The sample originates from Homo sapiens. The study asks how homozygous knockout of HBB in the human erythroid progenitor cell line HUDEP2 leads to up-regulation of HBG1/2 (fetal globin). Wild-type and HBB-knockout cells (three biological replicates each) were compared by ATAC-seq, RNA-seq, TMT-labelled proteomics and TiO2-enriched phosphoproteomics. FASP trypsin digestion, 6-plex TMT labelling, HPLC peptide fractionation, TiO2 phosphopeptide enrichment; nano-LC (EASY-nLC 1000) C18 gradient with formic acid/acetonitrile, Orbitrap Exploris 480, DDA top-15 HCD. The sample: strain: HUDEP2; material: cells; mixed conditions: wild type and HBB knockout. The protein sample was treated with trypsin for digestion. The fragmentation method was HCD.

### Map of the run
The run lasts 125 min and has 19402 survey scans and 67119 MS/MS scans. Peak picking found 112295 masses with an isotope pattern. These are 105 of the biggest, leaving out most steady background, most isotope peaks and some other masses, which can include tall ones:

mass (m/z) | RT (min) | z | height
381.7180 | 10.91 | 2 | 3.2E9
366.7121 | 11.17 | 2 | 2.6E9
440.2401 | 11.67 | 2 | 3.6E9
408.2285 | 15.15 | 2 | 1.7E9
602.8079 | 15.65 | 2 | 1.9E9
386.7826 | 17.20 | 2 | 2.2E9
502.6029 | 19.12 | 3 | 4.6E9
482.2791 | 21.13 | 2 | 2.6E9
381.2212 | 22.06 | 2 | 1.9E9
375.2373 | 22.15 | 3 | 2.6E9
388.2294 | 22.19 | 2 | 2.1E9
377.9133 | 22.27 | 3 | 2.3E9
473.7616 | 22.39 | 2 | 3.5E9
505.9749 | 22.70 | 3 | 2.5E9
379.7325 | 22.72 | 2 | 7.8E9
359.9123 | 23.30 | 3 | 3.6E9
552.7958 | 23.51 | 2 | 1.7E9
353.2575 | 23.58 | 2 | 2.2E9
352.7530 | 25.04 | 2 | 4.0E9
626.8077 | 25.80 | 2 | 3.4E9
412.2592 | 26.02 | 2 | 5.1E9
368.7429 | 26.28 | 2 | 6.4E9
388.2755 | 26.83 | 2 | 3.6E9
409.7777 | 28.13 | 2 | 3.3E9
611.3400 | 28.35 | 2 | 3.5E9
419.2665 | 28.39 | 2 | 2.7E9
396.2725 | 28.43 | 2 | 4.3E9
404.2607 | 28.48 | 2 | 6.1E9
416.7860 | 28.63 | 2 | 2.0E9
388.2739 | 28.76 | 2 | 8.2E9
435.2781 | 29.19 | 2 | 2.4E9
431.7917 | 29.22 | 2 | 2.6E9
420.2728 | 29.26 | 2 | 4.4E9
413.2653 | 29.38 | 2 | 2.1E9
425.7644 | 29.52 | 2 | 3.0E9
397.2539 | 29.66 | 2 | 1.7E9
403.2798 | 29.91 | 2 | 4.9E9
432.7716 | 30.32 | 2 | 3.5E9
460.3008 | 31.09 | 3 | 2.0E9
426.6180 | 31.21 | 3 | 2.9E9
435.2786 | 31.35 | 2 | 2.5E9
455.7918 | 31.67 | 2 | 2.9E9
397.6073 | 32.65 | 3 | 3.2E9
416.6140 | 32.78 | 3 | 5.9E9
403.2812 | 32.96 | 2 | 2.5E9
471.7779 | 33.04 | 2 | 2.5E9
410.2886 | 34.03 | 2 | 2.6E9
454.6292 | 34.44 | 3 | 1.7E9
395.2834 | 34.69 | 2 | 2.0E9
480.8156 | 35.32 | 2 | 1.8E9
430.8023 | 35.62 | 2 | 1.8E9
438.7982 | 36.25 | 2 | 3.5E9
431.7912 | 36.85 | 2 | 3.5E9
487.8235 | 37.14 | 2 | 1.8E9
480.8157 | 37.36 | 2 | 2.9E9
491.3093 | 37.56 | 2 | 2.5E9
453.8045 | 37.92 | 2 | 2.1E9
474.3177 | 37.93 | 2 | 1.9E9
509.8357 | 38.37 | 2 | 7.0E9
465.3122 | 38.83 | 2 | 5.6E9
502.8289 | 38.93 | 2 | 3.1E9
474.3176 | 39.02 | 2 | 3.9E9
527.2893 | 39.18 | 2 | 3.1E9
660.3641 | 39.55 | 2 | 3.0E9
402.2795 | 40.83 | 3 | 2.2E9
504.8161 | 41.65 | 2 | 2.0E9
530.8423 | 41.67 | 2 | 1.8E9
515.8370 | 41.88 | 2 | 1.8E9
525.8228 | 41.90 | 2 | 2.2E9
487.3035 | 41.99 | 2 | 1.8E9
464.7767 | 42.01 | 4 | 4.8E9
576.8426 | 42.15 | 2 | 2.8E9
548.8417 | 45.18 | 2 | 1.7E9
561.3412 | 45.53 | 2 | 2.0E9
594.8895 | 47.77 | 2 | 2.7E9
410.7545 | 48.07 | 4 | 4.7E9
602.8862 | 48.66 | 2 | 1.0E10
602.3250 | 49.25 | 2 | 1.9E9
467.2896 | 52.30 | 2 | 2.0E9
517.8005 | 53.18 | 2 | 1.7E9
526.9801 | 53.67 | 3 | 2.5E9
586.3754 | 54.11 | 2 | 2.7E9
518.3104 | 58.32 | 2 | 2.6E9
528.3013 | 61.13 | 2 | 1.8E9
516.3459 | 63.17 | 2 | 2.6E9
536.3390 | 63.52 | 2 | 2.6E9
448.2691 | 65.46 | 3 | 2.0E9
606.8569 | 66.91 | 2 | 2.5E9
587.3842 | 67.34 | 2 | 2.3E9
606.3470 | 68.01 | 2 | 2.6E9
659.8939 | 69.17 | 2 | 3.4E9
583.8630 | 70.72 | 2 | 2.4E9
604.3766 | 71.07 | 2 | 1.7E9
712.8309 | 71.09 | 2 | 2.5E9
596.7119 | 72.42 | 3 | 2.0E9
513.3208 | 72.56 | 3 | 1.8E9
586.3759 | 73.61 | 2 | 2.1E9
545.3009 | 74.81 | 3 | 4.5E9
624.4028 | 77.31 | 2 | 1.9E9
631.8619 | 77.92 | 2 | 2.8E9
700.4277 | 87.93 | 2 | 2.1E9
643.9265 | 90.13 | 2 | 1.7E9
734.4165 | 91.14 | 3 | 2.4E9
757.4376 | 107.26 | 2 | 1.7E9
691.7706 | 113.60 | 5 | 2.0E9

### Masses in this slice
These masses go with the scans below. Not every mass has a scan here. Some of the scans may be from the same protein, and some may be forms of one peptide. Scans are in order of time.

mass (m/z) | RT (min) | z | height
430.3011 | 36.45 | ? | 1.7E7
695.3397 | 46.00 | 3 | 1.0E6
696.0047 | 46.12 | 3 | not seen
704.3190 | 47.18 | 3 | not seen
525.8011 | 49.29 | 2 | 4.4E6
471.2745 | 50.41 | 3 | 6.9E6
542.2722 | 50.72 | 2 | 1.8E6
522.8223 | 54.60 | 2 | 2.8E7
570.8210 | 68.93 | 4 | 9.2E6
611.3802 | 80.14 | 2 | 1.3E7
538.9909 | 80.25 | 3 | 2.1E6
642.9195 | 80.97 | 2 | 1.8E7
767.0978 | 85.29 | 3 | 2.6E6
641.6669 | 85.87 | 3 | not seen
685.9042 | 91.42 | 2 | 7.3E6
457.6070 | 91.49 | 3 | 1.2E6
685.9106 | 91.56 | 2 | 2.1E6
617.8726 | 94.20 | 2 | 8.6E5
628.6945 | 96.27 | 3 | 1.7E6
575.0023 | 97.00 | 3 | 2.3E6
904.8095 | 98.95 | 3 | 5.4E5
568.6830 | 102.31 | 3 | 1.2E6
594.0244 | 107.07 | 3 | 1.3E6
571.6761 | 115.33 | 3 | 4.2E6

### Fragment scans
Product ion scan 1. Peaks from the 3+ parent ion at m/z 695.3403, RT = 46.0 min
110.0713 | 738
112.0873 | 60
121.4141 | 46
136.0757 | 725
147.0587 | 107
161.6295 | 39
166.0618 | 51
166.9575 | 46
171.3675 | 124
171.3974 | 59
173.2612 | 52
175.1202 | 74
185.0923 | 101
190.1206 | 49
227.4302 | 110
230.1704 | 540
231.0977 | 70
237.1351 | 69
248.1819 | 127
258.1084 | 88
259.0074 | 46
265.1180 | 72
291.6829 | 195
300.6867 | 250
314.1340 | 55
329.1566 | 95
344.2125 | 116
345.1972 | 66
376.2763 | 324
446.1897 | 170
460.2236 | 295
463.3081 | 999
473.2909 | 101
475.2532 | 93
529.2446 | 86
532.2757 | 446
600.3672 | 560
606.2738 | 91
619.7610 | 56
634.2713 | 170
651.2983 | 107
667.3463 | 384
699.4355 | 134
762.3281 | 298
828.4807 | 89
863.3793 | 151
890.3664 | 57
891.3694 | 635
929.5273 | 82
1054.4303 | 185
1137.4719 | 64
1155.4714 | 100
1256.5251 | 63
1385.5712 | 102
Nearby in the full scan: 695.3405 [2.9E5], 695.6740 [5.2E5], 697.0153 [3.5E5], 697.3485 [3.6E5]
Putative peptide: [+229.1629]-DDC[+71.0371]QEYTTEVHSK[+229.1629]
How sure: good
Protein: Transcription factor TFIIIB component B'' homolog (BDP1, A6H8Y1)
Annotation: 110.07: immonium H; 136.08: immonium Y; 230.17: cleaved tag; 231.10: internal TE; 237.14: internal VH; 258.11: internal QE; 265.12: internal YT; 291.68: y3-H2O++; 300.69: y3++; 345.20: b1; 376.28: y1; 460.22: b2; 463.31: y2; 600.37: y3; 606.27: a3; 634.27: b3; 699.44: y4; 762.33: b4; 828.48: y5; 863.38: a5; 891.37: b5; 929.53: y6; 1054.43: b6; 1137.47: b7-H2O; 1155.47: b7; 1256.53: b8; 1385.57: b9

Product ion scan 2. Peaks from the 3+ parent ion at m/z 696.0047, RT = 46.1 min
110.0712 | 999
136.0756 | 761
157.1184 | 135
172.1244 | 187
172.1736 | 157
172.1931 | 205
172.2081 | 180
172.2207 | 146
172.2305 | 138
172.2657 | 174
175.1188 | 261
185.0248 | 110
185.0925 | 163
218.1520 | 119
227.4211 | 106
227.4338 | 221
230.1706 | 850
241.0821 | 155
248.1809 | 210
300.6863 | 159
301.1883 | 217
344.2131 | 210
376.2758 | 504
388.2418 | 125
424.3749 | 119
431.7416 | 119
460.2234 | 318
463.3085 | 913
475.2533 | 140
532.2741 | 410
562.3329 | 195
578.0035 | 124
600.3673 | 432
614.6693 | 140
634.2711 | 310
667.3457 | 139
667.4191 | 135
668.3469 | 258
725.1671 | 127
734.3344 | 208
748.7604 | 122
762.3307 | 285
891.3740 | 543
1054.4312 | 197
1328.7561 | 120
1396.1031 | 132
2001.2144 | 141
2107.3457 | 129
Putative peptide: [+229.1629]-DDC[+71.0371]QEYTTEVHSK[+229.1629] via the M+2 peak
How sure: good
Protein: Transcription factor TFIIIB component B'' homolog (BDP1, A6H8Y1)
Annotation: 110.07: immonium H; 136.08: immonium Y; 230.17: cleaved tag; 300.69: y3++; 301.19: y3++ isotope; 376.28: y1; 460.22: b2; 463.31: y2; 600.37: y3; 634.27: b3; 734.33: a4; 762.33: b4; 891.37: b5; 1054.43: b6

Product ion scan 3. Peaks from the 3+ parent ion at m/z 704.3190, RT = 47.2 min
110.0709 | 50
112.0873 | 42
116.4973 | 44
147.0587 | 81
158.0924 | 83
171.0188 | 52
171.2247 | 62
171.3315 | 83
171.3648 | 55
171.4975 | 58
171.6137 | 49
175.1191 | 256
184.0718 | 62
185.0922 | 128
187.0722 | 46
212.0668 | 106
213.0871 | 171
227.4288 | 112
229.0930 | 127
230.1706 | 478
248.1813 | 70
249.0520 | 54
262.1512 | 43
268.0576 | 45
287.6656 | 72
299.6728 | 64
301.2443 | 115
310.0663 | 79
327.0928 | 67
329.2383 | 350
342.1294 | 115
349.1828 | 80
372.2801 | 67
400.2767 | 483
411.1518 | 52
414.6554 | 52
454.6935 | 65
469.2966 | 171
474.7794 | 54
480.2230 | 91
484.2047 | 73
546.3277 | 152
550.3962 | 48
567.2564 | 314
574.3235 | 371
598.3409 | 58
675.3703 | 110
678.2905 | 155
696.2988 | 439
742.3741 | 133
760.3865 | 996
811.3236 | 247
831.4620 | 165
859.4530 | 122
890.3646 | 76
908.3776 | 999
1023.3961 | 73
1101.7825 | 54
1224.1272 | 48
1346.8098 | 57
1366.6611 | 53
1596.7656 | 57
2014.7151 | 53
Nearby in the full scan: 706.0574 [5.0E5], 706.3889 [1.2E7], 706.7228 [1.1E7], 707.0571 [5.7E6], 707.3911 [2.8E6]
Putative peptide: [+229.1629]-VAC[+71.0371]EGVNNDPDESMSSR via the M+1 peak
How sure: good
Protein: Transcription factor TFIIIB component B'' homolog (BDP1, A6H8Y1)
Annotation: 112.09: immonium R-NH3; 158.09: y1-NH3; 175.12: y1; 185.09: internal DP-CO; 187.07: internal EG; 213.09: internal DP; 229.09: internal NN; 230.17: cleaved tag; 262.15: y2; 301.24: a1; 329.24: b1; 342.13: internal PDE; 349.18: y3; 372.28: a2; 400.28: b2; 454.69: y8++; 480.22: y4; 546.33: a3; 567.26: y5; 574.32: b3; 678.29: y6-H2O; 696.30: y6; 742.37: b5-H2O; 760.39: b5; 811.32: y7; 831.46: a6; 859.45: b6; 890.36: y8-H2O; 908.38: y8; 1023.40: y9

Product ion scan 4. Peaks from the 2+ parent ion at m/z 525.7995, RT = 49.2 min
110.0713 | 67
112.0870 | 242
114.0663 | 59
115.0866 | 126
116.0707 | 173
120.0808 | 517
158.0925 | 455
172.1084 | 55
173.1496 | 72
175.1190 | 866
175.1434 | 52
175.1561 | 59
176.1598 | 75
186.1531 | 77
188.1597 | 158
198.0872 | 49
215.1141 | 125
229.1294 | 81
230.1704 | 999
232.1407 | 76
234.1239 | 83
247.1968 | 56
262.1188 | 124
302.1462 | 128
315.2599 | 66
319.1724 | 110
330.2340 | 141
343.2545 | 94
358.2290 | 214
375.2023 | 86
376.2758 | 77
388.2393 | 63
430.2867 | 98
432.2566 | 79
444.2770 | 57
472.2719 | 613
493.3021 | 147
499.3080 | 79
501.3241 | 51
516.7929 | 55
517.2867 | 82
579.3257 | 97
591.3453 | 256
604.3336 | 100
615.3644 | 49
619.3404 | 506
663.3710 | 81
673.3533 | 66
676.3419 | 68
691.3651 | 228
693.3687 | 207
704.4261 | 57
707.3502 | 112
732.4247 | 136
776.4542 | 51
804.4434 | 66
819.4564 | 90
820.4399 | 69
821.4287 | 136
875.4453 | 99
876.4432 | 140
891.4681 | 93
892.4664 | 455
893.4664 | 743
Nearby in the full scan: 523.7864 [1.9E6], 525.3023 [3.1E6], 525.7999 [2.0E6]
Putative peptide: (+229.16)-QNFLSGR
How sure: firm
Protein: Putative ATP-dependent RNA helicase DHX57 (DHX57, Q6P158)
Annotation: 112.09: immonium R-NH3; 120.08: immonium F; 158.09: y1-NH3; 175.12: y1; 215.11: y2-NH3; 230.17: cleaved tag; 232.14: y2; 234.12: internal NF-CO; 262.12: internal NF; 302.15: y3-NH3; 319.17: y3; 330.23: a1; 358.23: b1; 375.20: internal NFL; 432.26: y4; 444.28: a2; 472.27: b2; 516.79: precursor-H2O++; 517.29: precursor-NH3++; 579.33: y5; 591.35: a3; 619.34: b3; 676.34: y6-NH3; 693.37: y6; 704.43: a4; 732.42: b4; 819.46: b5

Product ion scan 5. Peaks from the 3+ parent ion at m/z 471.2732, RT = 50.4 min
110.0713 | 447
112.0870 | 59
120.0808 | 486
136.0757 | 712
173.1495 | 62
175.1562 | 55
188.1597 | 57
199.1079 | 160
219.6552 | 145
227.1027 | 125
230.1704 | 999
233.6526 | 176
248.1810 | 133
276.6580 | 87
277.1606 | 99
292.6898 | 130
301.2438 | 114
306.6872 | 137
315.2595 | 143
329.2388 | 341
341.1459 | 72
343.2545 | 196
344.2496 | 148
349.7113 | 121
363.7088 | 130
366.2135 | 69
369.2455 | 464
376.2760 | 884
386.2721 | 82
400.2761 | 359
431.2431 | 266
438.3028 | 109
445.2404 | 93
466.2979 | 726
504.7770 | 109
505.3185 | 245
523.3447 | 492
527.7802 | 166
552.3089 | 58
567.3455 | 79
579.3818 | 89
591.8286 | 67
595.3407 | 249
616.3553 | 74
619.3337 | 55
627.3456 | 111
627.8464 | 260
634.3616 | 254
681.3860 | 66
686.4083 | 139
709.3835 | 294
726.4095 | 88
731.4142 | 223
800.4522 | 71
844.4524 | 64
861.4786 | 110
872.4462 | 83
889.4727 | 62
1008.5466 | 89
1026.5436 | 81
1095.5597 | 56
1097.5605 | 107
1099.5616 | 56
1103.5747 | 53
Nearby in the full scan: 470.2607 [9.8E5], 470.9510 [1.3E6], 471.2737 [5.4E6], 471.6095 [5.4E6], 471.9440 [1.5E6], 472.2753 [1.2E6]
Putative peptide: (+229.16)-RPENYFK(+229.16)
How sure: firm
Protein: RAD50-interacting protein 1 (RINT1, Q6NUQ1)
Annotation: 112.09: immonium R-NH3; 120.08: immonium F; 136.08: immonium Y; 199.11: internal PE-CO; 227.10: internal PE; 230.17: cleaved tag; 233.65: b2-NH3++; 306.69: b3++; 341.15: internal PEN; 363.71: b4++; 376.28: y1; 386.27: b1; 445.24: b5++; 466.30: b2-NH3; 504.78: y6-H2O++; 523.34: y2; 595.34: b3-NH3; 686.41: y3; 709.38: b4-NH3; 726.41: b4; 800.45: y4; 861.48: a5; 872.45: b5-NH3; 889.47: b5; 1026.54: y6

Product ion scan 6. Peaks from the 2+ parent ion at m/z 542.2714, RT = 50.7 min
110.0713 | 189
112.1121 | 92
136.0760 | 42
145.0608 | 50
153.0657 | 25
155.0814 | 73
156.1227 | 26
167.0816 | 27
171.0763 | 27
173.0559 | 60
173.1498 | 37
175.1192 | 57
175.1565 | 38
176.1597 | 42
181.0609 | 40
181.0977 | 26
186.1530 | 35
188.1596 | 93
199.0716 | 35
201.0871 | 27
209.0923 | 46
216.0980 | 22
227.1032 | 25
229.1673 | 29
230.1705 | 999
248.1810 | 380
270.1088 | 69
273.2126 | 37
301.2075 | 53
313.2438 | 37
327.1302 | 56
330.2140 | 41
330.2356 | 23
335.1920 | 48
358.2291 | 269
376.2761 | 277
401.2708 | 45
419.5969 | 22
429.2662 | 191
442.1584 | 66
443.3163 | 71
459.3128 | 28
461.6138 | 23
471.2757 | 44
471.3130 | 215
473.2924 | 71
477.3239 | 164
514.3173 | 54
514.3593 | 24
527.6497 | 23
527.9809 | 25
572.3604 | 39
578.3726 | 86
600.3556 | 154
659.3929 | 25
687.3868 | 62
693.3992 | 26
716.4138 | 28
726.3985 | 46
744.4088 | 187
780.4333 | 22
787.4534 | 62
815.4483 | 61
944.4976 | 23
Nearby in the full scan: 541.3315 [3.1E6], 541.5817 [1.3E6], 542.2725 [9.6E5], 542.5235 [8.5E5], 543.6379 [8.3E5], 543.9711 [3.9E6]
Putative peptide: no peptide assigned

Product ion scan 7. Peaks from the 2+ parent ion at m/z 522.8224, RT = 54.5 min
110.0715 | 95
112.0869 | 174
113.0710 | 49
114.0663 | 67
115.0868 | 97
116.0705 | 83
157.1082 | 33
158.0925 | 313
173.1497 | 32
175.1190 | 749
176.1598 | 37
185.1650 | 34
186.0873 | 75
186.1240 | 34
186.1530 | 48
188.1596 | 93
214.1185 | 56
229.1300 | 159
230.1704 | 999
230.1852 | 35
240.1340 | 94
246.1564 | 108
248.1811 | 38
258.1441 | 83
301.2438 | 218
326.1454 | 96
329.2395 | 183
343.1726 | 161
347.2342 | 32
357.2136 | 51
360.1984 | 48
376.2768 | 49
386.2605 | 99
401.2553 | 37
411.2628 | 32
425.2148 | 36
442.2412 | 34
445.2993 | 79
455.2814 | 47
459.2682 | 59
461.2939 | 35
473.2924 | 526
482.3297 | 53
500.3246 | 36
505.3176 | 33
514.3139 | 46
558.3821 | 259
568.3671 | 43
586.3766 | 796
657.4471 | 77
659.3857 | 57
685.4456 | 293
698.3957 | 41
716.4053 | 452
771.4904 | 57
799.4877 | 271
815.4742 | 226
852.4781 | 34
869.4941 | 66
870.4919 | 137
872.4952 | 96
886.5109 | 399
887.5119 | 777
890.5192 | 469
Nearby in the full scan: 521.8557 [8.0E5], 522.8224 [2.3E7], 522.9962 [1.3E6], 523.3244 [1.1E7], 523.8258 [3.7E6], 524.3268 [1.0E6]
Putative peptide: (+229.16)-VGSLVNAR
How sure: firm
Protein: RAD50-interacting protein 1 (RINT1, Q6NUQ1)
Annotation: 112.09: immonium R-NH3; 157.11: y1-H2O; 158.09: y1-NH3; 175.12: y1; 186.09: internal NA; 186.12: internal VN-CO; 214.12: internal VN; 229.13: y2-NH3; 230.17: cleaved tag; 240.13: internal GSL-H2O; 246.16: y2; 258.14: internal GSL; 301.24: a1; 329.24: b1; 343.17: y3-NH3; 357.21: internal GSLV; 360.20: y3; 386.26: b2; 442.24: y4-NH3; 445.30: a3; 455.28: b3-H2O; 459.27: y4; 473.29: b3; 514.31: precursor-NH3++; 558.38: a4; 568.37: b4-H2O; 586.38: b4; 657.45: a5; 659.39: y6; 685.45: b5; 698.40: y7-H2O; 716.41: y7; 771.49: a6; 799.49: b6

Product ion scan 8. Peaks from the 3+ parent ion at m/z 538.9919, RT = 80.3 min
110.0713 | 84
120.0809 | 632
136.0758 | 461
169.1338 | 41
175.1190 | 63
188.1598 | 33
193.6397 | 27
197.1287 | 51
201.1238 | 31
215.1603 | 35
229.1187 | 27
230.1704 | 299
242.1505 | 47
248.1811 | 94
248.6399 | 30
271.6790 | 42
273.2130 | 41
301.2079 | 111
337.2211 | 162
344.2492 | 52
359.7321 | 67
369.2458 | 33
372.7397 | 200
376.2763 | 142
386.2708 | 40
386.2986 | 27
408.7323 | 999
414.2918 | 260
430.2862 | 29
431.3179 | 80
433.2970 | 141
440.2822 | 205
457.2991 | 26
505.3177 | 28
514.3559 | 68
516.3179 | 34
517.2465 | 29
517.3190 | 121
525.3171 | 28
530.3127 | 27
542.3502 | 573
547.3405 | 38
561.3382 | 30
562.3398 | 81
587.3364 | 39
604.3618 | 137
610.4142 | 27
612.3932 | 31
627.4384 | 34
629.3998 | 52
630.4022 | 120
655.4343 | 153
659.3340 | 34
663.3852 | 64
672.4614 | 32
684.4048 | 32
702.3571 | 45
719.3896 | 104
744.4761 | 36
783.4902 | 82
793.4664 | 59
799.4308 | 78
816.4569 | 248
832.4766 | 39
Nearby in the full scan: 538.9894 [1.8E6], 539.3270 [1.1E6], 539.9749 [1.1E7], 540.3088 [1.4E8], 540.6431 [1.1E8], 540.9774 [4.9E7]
Putative peptide: (+229.16)-ALQLQLDGNGK(+229.16)
How sure: firm
Protein: BLOC-2 complex member HPS6 (HPS6, Q86YV9)
Annotation: 230.17: cleaved tag; 273.21: a1; 301.21: b1; 376.28: y1; 386.30: a2; 414.29: b2; 433.30: y2; 514.36: a3; 530.31: y3-NH3; 542.35: b3; 547.34: y3; 587.34: y4-NH3; 604.36: y4; 627.44: a4; 655.43: b4; 702.36: y5-NH3; 719.39: y5; 783.49: b5; 832.48: y6

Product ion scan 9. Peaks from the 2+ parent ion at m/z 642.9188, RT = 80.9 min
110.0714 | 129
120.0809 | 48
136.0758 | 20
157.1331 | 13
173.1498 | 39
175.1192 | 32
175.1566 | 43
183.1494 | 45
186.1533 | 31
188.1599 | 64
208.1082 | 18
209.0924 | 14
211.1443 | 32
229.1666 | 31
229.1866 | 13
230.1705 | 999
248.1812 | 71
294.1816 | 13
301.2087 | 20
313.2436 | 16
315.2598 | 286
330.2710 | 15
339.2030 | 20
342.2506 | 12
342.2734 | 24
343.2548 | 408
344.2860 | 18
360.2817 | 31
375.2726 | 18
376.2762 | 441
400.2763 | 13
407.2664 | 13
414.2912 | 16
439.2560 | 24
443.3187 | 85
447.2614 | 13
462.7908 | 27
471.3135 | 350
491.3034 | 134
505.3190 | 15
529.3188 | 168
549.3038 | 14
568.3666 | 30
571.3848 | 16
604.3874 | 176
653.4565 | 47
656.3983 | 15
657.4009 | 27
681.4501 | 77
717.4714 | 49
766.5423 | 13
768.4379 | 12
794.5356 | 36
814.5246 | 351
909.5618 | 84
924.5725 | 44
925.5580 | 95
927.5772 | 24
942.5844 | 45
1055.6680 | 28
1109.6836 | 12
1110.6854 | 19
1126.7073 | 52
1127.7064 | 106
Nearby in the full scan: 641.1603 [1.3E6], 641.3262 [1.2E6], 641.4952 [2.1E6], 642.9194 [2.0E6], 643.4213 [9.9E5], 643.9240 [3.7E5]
Putative peptide: (+229.16)-IQPILDK(+229.16)
How sure: firm
Protein: RAD50-interacting protein 1 (RINT1, Q6NUQ1)
Annotation: 183.15: internal PI-CO; 211.14: internal PI; 230.17: cleaved tag; 315.26: a1; 339.20: internal QPI; 343.25: b1; 376.28: y1; 439.26: internal PILD; 443.32: a2; 462.79: y6-H2O++; 471.31: b2; 491.30: y2; 568.37: b3; 604.39: y3; 653.46: a4; 681.45: b4; 717.47: y4; 766.54: a5; 794.54: b5; 814.52: y5; 909.56: b6; 924.57: y6-H2O; 925.56: y6-NH3; 942.58: y6

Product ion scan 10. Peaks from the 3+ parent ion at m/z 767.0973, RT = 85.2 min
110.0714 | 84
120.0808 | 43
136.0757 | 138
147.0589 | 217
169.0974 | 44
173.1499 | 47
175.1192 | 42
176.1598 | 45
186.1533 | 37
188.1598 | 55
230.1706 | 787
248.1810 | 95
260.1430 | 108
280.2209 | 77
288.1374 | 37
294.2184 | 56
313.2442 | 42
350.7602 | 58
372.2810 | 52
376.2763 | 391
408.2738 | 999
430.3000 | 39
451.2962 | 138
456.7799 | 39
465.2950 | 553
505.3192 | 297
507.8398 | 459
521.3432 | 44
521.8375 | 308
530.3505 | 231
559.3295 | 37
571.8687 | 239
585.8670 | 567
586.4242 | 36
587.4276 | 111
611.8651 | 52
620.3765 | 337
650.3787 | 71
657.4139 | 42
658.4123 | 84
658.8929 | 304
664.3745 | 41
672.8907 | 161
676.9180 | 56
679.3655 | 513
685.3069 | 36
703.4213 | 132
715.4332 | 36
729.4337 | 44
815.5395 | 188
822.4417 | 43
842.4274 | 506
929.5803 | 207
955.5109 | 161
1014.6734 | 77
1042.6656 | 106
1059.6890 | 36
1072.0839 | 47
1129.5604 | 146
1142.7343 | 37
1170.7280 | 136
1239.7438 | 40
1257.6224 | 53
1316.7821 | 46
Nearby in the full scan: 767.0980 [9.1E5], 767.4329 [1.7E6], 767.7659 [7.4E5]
Putative peptide: [+229.1629]-K[+229.1629]LDNLQC[+71.0371]LYC[+71.0371]EK[+229.1629]
How sure: good
Protein: Zinc finger protein 277 (ZNF277, Q9NRM2)
Annotation: 136.08: immonium Y; 230.17: cleaved tag; 260.14: internal C[+71.0371]L-CO; 288.14: internal C[+71.0371]L; 294.22: b1++; 350.76: b2++; 376.28: y1; 408.27: b3++; 456.78: b4-NH3++; 465.30: b4++; 505.32: y2; 521.84: b5++; 585.87: b6++; 587.43: b1; 664.37: b7-NH3++; 672.89: b7++; 679.37: y3; 729.43: b8++; 815.54: b3; 842.43: y4; 929.58: b4; 955.51: y5; 1014.67: a5; 1042.67: b5; 1129.56: y6; 1142.73: a6; 1170.73: b6; 1257.62: y7

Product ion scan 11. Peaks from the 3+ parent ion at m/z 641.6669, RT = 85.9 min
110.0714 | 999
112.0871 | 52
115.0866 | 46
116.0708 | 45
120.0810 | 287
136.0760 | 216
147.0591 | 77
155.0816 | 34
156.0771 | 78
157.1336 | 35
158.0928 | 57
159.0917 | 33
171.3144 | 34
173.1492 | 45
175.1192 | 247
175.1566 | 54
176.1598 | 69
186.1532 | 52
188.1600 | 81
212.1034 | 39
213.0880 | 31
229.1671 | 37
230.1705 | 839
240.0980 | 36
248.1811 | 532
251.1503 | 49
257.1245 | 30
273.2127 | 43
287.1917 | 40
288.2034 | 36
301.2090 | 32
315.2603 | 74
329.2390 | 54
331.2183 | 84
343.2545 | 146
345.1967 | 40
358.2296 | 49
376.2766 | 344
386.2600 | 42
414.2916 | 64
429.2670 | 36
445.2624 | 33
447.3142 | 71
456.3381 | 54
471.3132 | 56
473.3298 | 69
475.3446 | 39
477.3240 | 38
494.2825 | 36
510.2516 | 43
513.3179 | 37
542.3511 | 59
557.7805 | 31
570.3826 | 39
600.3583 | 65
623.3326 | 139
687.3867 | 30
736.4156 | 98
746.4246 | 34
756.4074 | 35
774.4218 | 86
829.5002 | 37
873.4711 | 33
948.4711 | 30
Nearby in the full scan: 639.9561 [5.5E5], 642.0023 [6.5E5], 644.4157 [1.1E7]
Putative peptide: [+229.1629]-LQESSC[+71.0371]THLLGFMR via the M+1 peak
How sure: good
Protein: RAD50-interacting protein 1 (RINT1, Q6NUQ1)
Annotation: 110.07: immonium H; 112.09: immonium R-NH3; 120.08: immonium F; 158.09: y1-NH3; 175.12: y1; 230.17: cleaved tag; 315.26: a1; 343.25: b1; 471.31: b2; 510.25: y4; 600.36: b3; 623.33: y5; 687.39: b4; 736.42: y6; 746.42: a5; 756.41: b5-H2O; 774.42: b5; 873.47: y7; 948.47: b6

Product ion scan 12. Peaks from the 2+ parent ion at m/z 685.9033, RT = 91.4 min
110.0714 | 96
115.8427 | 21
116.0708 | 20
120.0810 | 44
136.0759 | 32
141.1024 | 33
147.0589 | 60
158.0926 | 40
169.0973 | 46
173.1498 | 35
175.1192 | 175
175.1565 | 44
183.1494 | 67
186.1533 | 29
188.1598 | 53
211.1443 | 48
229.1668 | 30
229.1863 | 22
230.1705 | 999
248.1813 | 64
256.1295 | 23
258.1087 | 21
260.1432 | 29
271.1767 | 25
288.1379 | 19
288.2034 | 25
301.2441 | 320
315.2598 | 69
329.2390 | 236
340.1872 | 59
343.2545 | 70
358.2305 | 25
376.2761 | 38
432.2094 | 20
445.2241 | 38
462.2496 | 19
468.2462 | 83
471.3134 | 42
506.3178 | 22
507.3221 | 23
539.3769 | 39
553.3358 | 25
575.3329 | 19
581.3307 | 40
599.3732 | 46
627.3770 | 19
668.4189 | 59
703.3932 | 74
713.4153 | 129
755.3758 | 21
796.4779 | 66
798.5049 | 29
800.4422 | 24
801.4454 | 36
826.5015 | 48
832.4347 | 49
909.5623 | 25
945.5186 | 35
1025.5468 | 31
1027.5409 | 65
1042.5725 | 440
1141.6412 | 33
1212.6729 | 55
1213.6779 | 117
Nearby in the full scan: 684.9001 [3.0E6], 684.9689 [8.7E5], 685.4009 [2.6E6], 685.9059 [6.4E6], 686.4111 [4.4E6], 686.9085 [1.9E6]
Putative peptide: [+229.1629]-VPLEQLC[+71.0371]LR
How sure: good
Protein: Putative ATP-dependent RNA helicase DHX57 (DHX57, Q6P158)
Annotation: 158.09: y1-NH3; 175.12: y1; 230.17: cleaved tag; 271.18: y2-NH3; 288.20: y2; 301.24: a1; 329.24: b1; 340.19: internal PLE; 445.22: y3-NH3; 462.25: y3; 468.25: internal PLEQ; 539.38: b3; 575.33: y4; 581.33: internal PLEQL; 668.42: b4; 703.39: y5; 755.38: internal PLEQLC[+71.0371]; 796.48: b5; 832.43: y6; 909.56: b6; 945.52: y7; 1025.55: y8-NH3; 1042.57: y8

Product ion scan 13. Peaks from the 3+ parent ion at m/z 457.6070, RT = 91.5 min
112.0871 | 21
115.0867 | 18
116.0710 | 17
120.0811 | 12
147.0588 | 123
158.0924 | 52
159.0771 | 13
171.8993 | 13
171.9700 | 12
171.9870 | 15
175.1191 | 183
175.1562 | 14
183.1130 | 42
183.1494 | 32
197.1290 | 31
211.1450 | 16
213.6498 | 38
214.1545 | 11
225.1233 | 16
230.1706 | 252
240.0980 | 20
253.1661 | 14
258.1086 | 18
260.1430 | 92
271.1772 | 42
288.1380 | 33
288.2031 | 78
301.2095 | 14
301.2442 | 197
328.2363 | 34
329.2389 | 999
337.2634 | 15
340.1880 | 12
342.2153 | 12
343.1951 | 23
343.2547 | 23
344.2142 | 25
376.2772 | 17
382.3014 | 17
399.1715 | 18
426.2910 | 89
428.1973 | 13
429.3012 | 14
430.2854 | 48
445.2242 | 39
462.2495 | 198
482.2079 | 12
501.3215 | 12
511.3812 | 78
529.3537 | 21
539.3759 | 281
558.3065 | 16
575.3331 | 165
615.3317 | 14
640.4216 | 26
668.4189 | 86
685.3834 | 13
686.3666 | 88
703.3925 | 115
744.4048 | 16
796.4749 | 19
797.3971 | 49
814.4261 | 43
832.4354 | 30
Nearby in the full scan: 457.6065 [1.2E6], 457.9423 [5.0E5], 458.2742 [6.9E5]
Same neutral mass as scan 12, in a different charge state and at about the same time. The peaks in common include that scan's b4, b5, y1, y2, y3, y4, y5 and y6.
Putative peptide: [+229.1629]-VPLEQLC[+71.0371]LR
How sure: good
Protein: Putative ATP-dependent RNA helicase DHX57 (DHX57, Q6P158)
Annotation: 112.09: immonium R-NH3; 158.09: y1-NH3; 175.12: y1; 183.15: internal PL-CO; 211.15: internal PL; 230.17: cleaved tag; 240.10: internal EQ-H2O; 258.11: internal EQ; 260.14: internal LC[+71.0371]-CO; 271.18: y2-NH3; 288.14: internal LC[+71.0371]; 288.20: y2; 301.24: a1; 329.24: b1; 340.19: internal PLE; 426.29: b2; 445.22: y3-NH3; 462.25: y3; 511.38: a3; 539.38: b3; 558.31: y4-NH3; 575.33: y4; 640.42: a4; 668.42: b4; 686.37: y5-NH3; 703.39: y5; 796.47: b5; 814.43: y6-H2O; 832.44: y6

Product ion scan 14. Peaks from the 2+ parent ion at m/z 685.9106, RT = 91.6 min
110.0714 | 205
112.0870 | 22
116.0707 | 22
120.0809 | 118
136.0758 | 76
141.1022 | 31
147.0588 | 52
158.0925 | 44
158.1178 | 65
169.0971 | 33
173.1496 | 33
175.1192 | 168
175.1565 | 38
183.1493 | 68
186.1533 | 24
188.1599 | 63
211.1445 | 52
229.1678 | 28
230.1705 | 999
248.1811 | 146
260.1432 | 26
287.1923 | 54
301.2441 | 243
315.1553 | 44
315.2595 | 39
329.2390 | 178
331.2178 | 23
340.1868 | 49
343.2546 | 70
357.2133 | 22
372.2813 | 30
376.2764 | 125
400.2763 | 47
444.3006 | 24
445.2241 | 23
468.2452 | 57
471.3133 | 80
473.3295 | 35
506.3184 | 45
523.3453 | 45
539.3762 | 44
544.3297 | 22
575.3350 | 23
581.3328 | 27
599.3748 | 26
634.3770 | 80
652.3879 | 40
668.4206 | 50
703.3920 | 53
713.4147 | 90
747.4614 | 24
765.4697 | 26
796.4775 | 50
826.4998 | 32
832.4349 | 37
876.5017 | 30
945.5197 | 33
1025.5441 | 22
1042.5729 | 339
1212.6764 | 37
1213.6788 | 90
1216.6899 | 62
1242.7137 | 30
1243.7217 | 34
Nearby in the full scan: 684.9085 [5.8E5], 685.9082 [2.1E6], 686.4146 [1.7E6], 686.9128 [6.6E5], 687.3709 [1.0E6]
The same neutral mass as scan 13, in a different charge state and at about the same time. The peaks in common include scan 13's b1, b3, b4, b5, y1, y4, y5 and y6.
Putative peptide: [+229.1629]-VPLEQLC[+71.0371]LR
How sure: good
Protein: Putative ATP-dependent RNA helicase DHX57 (DHX57, Q6P158)
Annotation: 112.09: immonium R-NH3; 158.09: y1-NH3; 175.12: y1; 230.17: cleaved tag; 301.24: a1; 329.24: b1; 340.19: internal PLE; 445.22: y3-NH3; 468.25: internal PLEQ; 539.38: b3; 575.34: y4; 581.33: internal PLEQL; 668.42: b4; 703.39: y5; 796.48: b5; 832.43: y6; 945.52: y7; 1025.54: y8-NH3; 1042.57: y8

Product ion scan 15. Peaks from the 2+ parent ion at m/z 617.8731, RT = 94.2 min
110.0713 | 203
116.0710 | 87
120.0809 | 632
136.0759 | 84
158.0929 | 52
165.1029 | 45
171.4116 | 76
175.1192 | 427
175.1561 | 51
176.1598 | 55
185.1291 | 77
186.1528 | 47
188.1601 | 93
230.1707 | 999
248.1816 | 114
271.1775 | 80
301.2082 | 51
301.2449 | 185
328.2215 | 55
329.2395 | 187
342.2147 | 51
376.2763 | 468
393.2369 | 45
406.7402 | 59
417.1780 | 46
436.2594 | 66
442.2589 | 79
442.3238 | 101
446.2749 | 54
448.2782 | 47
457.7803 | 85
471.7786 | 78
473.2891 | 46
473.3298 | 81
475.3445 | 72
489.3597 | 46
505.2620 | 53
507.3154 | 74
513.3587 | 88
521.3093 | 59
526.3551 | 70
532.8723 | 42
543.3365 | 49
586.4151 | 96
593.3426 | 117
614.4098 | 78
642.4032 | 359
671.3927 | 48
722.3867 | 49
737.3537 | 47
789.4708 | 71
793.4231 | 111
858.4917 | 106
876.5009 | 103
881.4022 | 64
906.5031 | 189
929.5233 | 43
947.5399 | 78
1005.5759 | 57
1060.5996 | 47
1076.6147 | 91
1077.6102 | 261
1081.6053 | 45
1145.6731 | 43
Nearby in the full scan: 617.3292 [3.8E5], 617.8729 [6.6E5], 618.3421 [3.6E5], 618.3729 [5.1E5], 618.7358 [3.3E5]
Putative peptide: (+229.16)-VLAEFSAIR
How sure: firm
Protein: Transcription factor TFIIIB component B'' homolog (BDP1, A6H8Y1)
Annotation: 120.08: immonium F; 158.09: y1-NH3; 175.12: y1; 185.13: internal LA; 230.17: cleaved tag; 271.18: y2-NH3; 301.24: a1; 329.24: b1; 342.21: y3-NH3; 442.32: b2; 446.27: y4; 513.36: b3; 593.34: y5; 614.41: a4; 642.40: b4; 722.39: y6; 789.47: b5; 793.42: y7; 858.49: b6-H2O; 876.50: b6; 906.50: y8; 929.52: b7-H2O; 947.54: b7

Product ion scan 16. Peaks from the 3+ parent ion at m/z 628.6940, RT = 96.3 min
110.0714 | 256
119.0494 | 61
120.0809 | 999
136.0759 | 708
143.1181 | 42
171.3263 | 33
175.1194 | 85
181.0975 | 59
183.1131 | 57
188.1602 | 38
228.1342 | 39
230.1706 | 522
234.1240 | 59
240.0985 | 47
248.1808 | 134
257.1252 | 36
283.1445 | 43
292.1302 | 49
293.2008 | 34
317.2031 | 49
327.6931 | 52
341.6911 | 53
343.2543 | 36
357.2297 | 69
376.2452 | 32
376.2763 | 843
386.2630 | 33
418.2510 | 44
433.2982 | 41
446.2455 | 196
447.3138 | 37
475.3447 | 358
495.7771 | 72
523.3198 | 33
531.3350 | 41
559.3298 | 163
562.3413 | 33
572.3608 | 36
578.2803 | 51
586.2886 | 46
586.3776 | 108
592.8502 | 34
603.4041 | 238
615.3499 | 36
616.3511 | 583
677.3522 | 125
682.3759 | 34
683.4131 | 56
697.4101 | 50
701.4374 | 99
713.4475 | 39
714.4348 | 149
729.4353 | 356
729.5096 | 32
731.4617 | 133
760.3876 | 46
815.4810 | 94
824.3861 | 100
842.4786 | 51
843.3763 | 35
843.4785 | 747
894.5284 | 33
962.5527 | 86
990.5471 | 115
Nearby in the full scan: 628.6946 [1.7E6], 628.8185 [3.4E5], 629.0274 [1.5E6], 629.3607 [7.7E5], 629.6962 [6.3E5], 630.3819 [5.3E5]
Putative peptide: (+229.16)-SELGLNFYQQVK(+229.16)
How sure: firm
Protein: Zinc finger protein 277 (ZNF277, Q9NRM2)
Annotation: 120.08: immonium F; 136.08: immonium Y; 228.13: internal LN; 230.17: cleaved tag; 257.13: internal QQ; 292.13: internal YQ; 317.20: b1; 376.28: y1; 418.25: a2; 446.25: b2; 475.34: y2; 531.34: a3; 559.33: b3; 586.38: y3-NH3; 603.40: y3; 616.35: b4; 701.44: a5; 713.45: y4-H2O; 714.43: y4-NH3; 729.44: b5; 731.46: y4; 815.48: a6; 843.48: b6; 894.53: y5; 962.55: a7; 990.55: b7

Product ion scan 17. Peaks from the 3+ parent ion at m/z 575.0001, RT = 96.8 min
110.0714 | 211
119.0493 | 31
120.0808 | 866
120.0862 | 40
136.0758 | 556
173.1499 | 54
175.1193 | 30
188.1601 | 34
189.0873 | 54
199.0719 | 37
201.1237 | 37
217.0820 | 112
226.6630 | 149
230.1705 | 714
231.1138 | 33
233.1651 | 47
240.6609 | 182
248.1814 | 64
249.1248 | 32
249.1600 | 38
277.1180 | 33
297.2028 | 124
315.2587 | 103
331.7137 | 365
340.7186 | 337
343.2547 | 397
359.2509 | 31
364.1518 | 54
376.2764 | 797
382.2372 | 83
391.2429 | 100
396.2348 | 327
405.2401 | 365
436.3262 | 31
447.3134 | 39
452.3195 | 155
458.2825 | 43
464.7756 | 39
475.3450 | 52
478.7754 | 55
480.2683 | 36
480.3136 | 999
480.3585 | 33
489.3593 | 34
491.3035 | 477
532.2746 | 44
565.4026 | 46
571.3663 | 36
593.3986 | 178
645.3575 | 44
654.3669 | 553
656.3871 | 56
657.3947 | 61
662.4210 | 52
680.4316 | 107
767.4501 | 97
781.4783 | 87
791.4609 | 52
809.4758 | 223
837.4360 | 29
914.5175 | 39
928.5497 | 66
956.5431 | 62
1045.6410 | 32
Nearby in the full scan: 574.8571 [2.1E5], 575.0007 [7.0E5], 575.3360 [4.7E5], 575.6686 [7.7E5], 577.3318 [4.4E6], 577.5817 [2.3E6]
Putative peptide: (+229.16)-LHISEFLYDK(+229.16)
How sure: firm
Protein: Putative ATP-dependent RNA helicase DHX57 (DHX57, Q6P158)
Annotation: 110.07: immonium H; 120.08: immonium F; 136.08: immonium Y; 189.09: internal SE-CO; 199.07: internal SE-H2O; 201.12: internal IS; 217.08: internal SE; 230.17: cleaved tag; 240.66: b2++; 249.12: internal EF-CO; 277.12: internal EF; 297.20: b3++; 315.26: a1; 331.71: b4-H2O++; 340.72: b4++; 343.25: b1; 359.25: y1-NH3; 364.15: internal SEF; 376.28: y1; 396.23: b5-H2O++; 405.24: b5++; 452.32: a2; 478.78: b6++; 480.31: b2; 491.30: y2; 565.40: a3; 593.40: b3; 654.37: y3; 662.42: b4-H2O; 680.43: b4; 767.45: y4; 781.48: a5; 791.46: b5-H2O; 809.48: b5; 914.52: y5; 928.55: a6; 956.54: b6

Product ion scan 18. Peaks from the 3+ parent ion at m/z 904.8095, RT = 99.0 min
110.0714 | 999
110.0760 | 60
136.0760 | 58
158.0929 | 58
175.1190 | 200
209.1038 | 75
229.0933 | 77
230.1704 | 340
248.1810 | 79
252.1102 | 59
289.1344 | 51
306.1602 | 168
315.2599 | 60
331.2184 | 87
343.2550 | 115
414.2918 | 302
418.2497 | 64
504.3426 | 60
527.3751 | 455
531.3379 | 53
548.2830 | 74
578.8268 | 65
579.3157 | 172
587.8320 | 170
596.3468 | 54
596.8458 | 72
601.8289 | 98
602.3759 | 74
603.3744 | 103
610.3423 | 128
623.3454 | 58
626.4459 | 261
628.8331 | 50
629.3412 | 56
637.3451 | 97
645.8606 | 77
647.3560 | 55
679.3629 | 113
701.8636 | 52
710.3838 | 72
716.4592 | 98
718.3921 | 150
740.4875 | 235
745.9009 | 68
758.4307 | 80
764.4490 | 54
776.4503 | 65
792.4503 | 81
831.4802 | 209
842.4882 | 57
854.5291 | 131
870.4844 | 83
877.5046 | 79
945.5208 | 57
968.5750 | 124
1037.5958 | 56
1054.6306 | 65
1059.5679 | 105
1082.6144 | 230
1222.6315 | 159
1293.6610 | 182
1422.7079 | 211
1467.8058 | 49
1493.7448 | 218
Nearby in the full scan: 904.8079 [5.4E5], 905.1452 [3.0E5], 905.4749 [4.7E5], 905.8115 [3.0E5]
Putative peptide: (+229.16)-LALVNNNNHAEAYNNLAVLEMR
How sure: firm
Protein: Tetratricopeptide repeat protein 8 (TTC8, Q8TAM2)
Annotation: 110.07: immonium H; 136.08: immonium Y; 158.09: y1-NH3; 175.12: y1; 209.10: internal HA; 229.09: internal NN; 230.17: cleaved tag; 252.11: internal NH; 289.13: y2-NH3; 306.16: y2; 315.26: a1; 343.26: b1; 414.29: b2; 527.38: b3; 548.28: y4; 601.83: b9-NH3++; 610.34: b9++; 626.45: b4; 629.34: y5-H2O; 637.35: b10-NH3++; 645.86: b10++; 647.36: y5; 701.86: b11-NH3++; 710.38: b11++; 718.39: y6; 740.49: b5; 745.90: b12++; 831.48: y7; 854.53: b6; 945.52: y8; 968.58: b7; 1059.57: y9; 1082.61: b8; 1222.63: y10; 1293.66: y11; 1422.71: y12; 1493.74: y13

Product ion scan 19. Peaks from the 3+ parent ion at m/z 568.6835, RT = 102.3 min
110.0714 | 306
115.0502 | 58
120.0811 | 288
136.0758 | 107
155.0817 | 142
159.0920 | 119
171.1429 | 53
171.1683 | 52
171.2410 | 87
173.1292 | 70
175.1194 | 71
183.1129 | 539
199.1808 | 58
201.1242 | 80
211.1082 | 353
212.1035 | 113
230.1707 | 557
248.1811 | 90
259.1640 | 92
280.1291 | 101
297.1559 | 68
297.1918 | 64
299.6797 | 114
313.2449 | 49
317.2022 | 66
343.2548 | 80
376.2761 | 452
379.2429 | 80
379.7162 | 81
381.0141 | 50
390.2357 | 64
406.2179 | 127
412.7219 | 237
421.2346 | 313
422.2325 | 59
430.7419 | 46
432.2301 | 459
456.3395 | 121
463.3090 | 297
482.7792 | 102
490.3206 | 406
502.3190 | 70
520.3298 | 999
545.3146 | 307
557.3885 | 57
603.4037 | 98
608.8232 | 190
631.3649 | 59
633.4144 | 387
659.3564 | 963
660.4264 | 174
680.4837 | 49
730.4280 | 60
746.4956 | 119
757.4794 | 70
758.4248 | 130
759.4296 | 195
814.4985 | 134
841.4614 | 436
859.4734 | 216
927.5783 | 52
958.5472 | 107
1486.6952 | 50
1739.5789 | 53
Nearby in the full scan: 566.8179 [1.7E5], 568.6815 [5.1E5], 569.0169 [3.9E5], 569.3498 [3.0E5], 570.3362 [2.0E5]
Putative peptide: (+229.16)-SDINVTVLIGSK(+229.16)
How sure: firm
Protein: RAD50-interacting protein 1 (RINT1, Q6NUQ1)
Annotation: 173.13: internal VT-CO; 183.11: internal VT-H2O; 201.12: internal VT; 230.17: cleaved tag; 317.20: b1; 376.28: y1; 432.23: b2; 463.31: y2; 502.32: y3-H2O; 520.33: y3; 545.31: b3; 631.36: a4; 633.41: y4; 659.36: b4; 730.43: a5; 746.50: y5; 758.42: b5; 841.46: b6-H2O; 859.47: b6; 958.55: b7

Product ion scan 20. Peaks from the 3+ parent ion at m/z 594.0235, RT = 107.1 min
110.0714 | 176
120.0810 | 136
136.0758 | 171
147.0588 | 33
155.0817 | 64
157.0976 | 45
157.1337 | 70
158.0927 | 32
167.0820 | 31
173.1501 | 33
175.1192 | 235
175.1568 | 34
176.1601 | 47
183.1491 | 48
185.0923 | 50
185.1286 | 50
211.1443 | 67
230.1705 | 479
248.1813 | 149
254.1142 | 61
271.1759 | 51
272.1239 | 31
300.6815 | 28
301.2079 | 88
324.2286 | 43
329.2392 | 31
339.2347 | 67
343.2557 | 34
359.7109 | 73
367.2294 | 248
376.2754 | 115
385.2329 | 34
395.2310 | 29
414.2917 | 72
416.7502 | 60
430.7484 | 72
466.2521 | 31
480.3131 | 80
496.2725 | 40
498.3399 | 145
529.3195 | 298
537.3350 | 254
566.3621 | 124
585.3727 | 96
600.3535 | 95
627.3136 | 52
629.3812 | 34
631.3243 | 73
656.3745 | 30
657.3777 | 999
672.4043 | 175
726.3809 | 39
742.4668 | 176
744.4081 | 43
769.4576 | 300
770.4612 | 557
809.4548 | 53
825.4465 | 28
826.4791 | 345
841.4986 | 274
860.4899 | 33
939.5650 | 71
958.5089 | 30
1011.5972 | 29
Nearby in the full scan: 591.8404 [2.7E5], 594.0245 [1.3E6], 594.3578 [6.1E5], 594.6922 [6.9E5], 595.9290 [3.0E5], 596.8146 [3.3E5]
Putative peptide: (+229.16)-ALDAGLALGPSSPLLR
How sure: firm
Protein: BLOC-2 complex member HPS6 (HPS6, Q86YV9)
Annotation: 155.08: internal GP; 157.10: internal PS-CO; 157.13: internal LA-CO; 158.09: y1-NH3; 167.08: internal PS-H2O; 175.12: y1; 183.15: internal PL-CO; 185.09: internal PS; 185.13: internal LA; 211.14: internal PL; 230.17: cleaved tag; 254.11: internal PSS-H2O; 271.18: y2-NH3; 272.12: internal PSS; 301.21: b1; 324.23: internal PLL; 385.23: y7++; 414.29: b2; 498.34: y4; 529.32: b3; 585.37: y5; 600.35: b4; 629.38: a5; 657.38: b5; 672.40: y6; 742.47: a6; 769.46: y7; 770.46: b6; 809.45: y8-NH3; 826.48: y8; 841.50: b7; 939.57: y9; 1011.60: b9

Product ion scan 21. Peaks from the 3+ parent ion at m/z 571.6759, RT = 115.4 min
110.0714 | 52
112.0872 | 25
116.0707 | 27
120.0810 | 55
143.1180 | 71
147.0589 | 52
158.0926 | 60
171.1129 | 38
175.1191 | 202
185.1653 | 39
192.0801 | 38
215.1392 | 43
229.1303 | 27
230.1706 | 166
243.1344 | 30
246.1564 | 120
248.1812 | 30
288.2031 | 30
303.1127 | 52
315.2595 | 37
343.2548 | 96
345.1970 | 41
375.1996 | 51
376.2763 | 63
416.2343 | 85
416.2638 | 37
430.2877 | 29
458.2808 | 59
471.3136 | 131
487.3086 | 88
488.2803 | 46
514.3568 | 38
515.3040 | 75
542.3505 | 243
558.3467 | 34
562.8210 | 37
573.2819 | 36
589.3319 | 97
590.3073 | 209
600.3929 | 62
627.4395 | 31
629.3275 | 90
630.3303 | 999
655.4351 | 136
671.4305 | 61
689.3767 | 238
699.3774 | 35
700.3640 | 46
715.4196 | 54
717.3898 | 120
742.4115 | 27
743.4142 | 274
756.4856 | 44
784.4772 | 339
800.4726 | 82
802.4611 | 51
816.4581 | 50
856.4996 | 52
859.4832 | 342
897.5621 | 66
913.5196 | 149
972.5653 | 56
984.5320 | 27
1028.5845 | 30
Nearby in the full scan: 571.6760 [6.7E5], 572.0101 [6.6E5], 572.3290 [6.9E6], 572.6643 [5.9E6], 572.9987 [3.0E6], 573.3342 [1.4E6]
Putative peptide: (+229.16)-IQALELVQTLEAR
How sure: firm
Protein: Puratrophin-1 (PLEKHG4, Q58EX7)
Annotation: 112.09: immonium R-NH3; 158.09: y1-NH3; 175.12: y1; 229.13: y2-NH3; 230.17: cleaved tag; 246.16: y2; 315.26: a1; 343.25: b1; 375.20: y3; 471.31: b2; 488.28: y4; 514.36: a3; 542.35: b3; 589.33: y5; 627.44: a4; 655.44: b4; 699.38: y6-H2O; 700.36: y6-NH3; 717.39: y6; 756.49: a5; 784.48: b5; 816.46: y7; 897.56: b6

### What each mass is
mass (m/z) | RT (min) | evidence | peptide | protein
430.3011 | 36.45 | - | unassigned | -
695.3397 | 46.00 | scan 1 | [+229.1629]-DDC[+71.0371]QEYTTEVHSK[+229.1629] | BDP1
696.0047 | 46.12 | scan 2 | [+229.1629]-DDC[+71.0371]QEYTTEVHSK[+229.1629] via the M+2 peak | BDP1
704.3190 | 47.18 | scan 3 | [+229.1629]-VAC[+71.0371]EGVNNDPDESMSSR via the M+1 peak | BDP1
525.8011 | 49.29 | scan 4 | (+229.16)-QNFLSGR | DHX57
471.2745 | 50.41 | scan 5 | (+229.16)-RPENYFK(+229.16) | RINT1
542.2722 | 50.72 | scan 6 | unassigned | -
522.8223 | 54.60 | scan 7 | (+229.16)-VGSLVNAR | RINT1
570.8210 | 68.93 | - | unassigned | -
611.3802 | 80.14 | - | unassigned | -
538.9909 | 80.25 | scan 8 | (+229.16)-ALQLQLDGNGK(+229.16) | HPS6
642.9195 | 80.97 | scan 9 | (+229.16)-IQPILDK(+229.16) | RINT1
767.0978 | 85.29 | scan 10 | [+229.1629]-K[+229.1629]LDNLQC[+71.0371]LYC[+71.0371]EK[+229.1629] | ZNF277
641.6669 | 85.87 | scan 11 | [+229.1629]-LQESSC[+71.0371]THLLGFMR via the M+1 peak | RINT1
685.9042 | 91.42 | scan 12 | [+229.1629]-VPLEQLC[+71.0371]LR | DHX57
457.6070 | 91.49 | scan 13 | [+229.1629]-VPLEQLC[+71.0371]LR | DHX57
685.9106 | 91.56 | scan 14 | [+229.1629]-VPLEQLC[+71.0371]LR | DHX57
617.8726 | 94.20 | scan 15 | (+229.16)-VLAEFSAIR | BDP1
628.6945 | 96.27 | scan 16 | (+229.16)-SELGLNFYQQVK(+229.16) | ZNF277
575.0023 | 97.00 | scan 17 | (+229.16)-LHISEFLYDK(+229.16) | DHX57
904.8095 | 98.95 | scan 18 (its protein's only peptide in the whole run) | (+229.16)-LALVNNNNHAEAYNNLAVLEMR | TTC8 (rests on one peptide)
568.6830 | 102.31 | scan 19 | (+229.16)-SDINVTVLIGSK(+229.16) | RINT1
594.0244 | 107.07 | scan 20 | (+229.16)-ALDAGLALGPSSPLLR | HPS6
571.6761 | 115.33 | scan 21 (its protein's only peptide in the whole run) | (+229.16)-IQALELVQTLEAR | PLEKHG4 (rests on one peptide)

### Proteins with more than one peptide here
- Scans 1, 2, 3 and 15: 3 peptides of Transcription factor TFIIIB component B'' homolog (BDP1, A6H8Y1). These scans cover residues 408-424, 1240-1248 and 2392-2404 of its 2624 residues.
- Scans 4, 12, 13, 14 and 17: 3 peptides of Putative ATP-dependent RNA helicase DHX57 (DHX57, Q6P158). These scans cover residues 387-396, 997-1005 and 1148-1154 of its 1386 residues.
- Scans 5, 7, 9, 11 and 19: 5 peptides of RAD50-interacting protein 1 (RINT1, Q6NUQ1). These scans cover residues 30-41, 201-214, 355-369 and 722-728 of its 792 residues.
- Scans 8 and 20: 2 peptides of BLOC-2 complex member HPS6 (HPS6, Q86YV9). These scans cover residues 524-534 and 652-667 of its 775 residues.
- Scans 10 and 16: 2 peptides of Zinc finger protein 277 (ZNF277, Q9NRM2). These scans cover residues 220-231 and 334-345 of its 450 residues.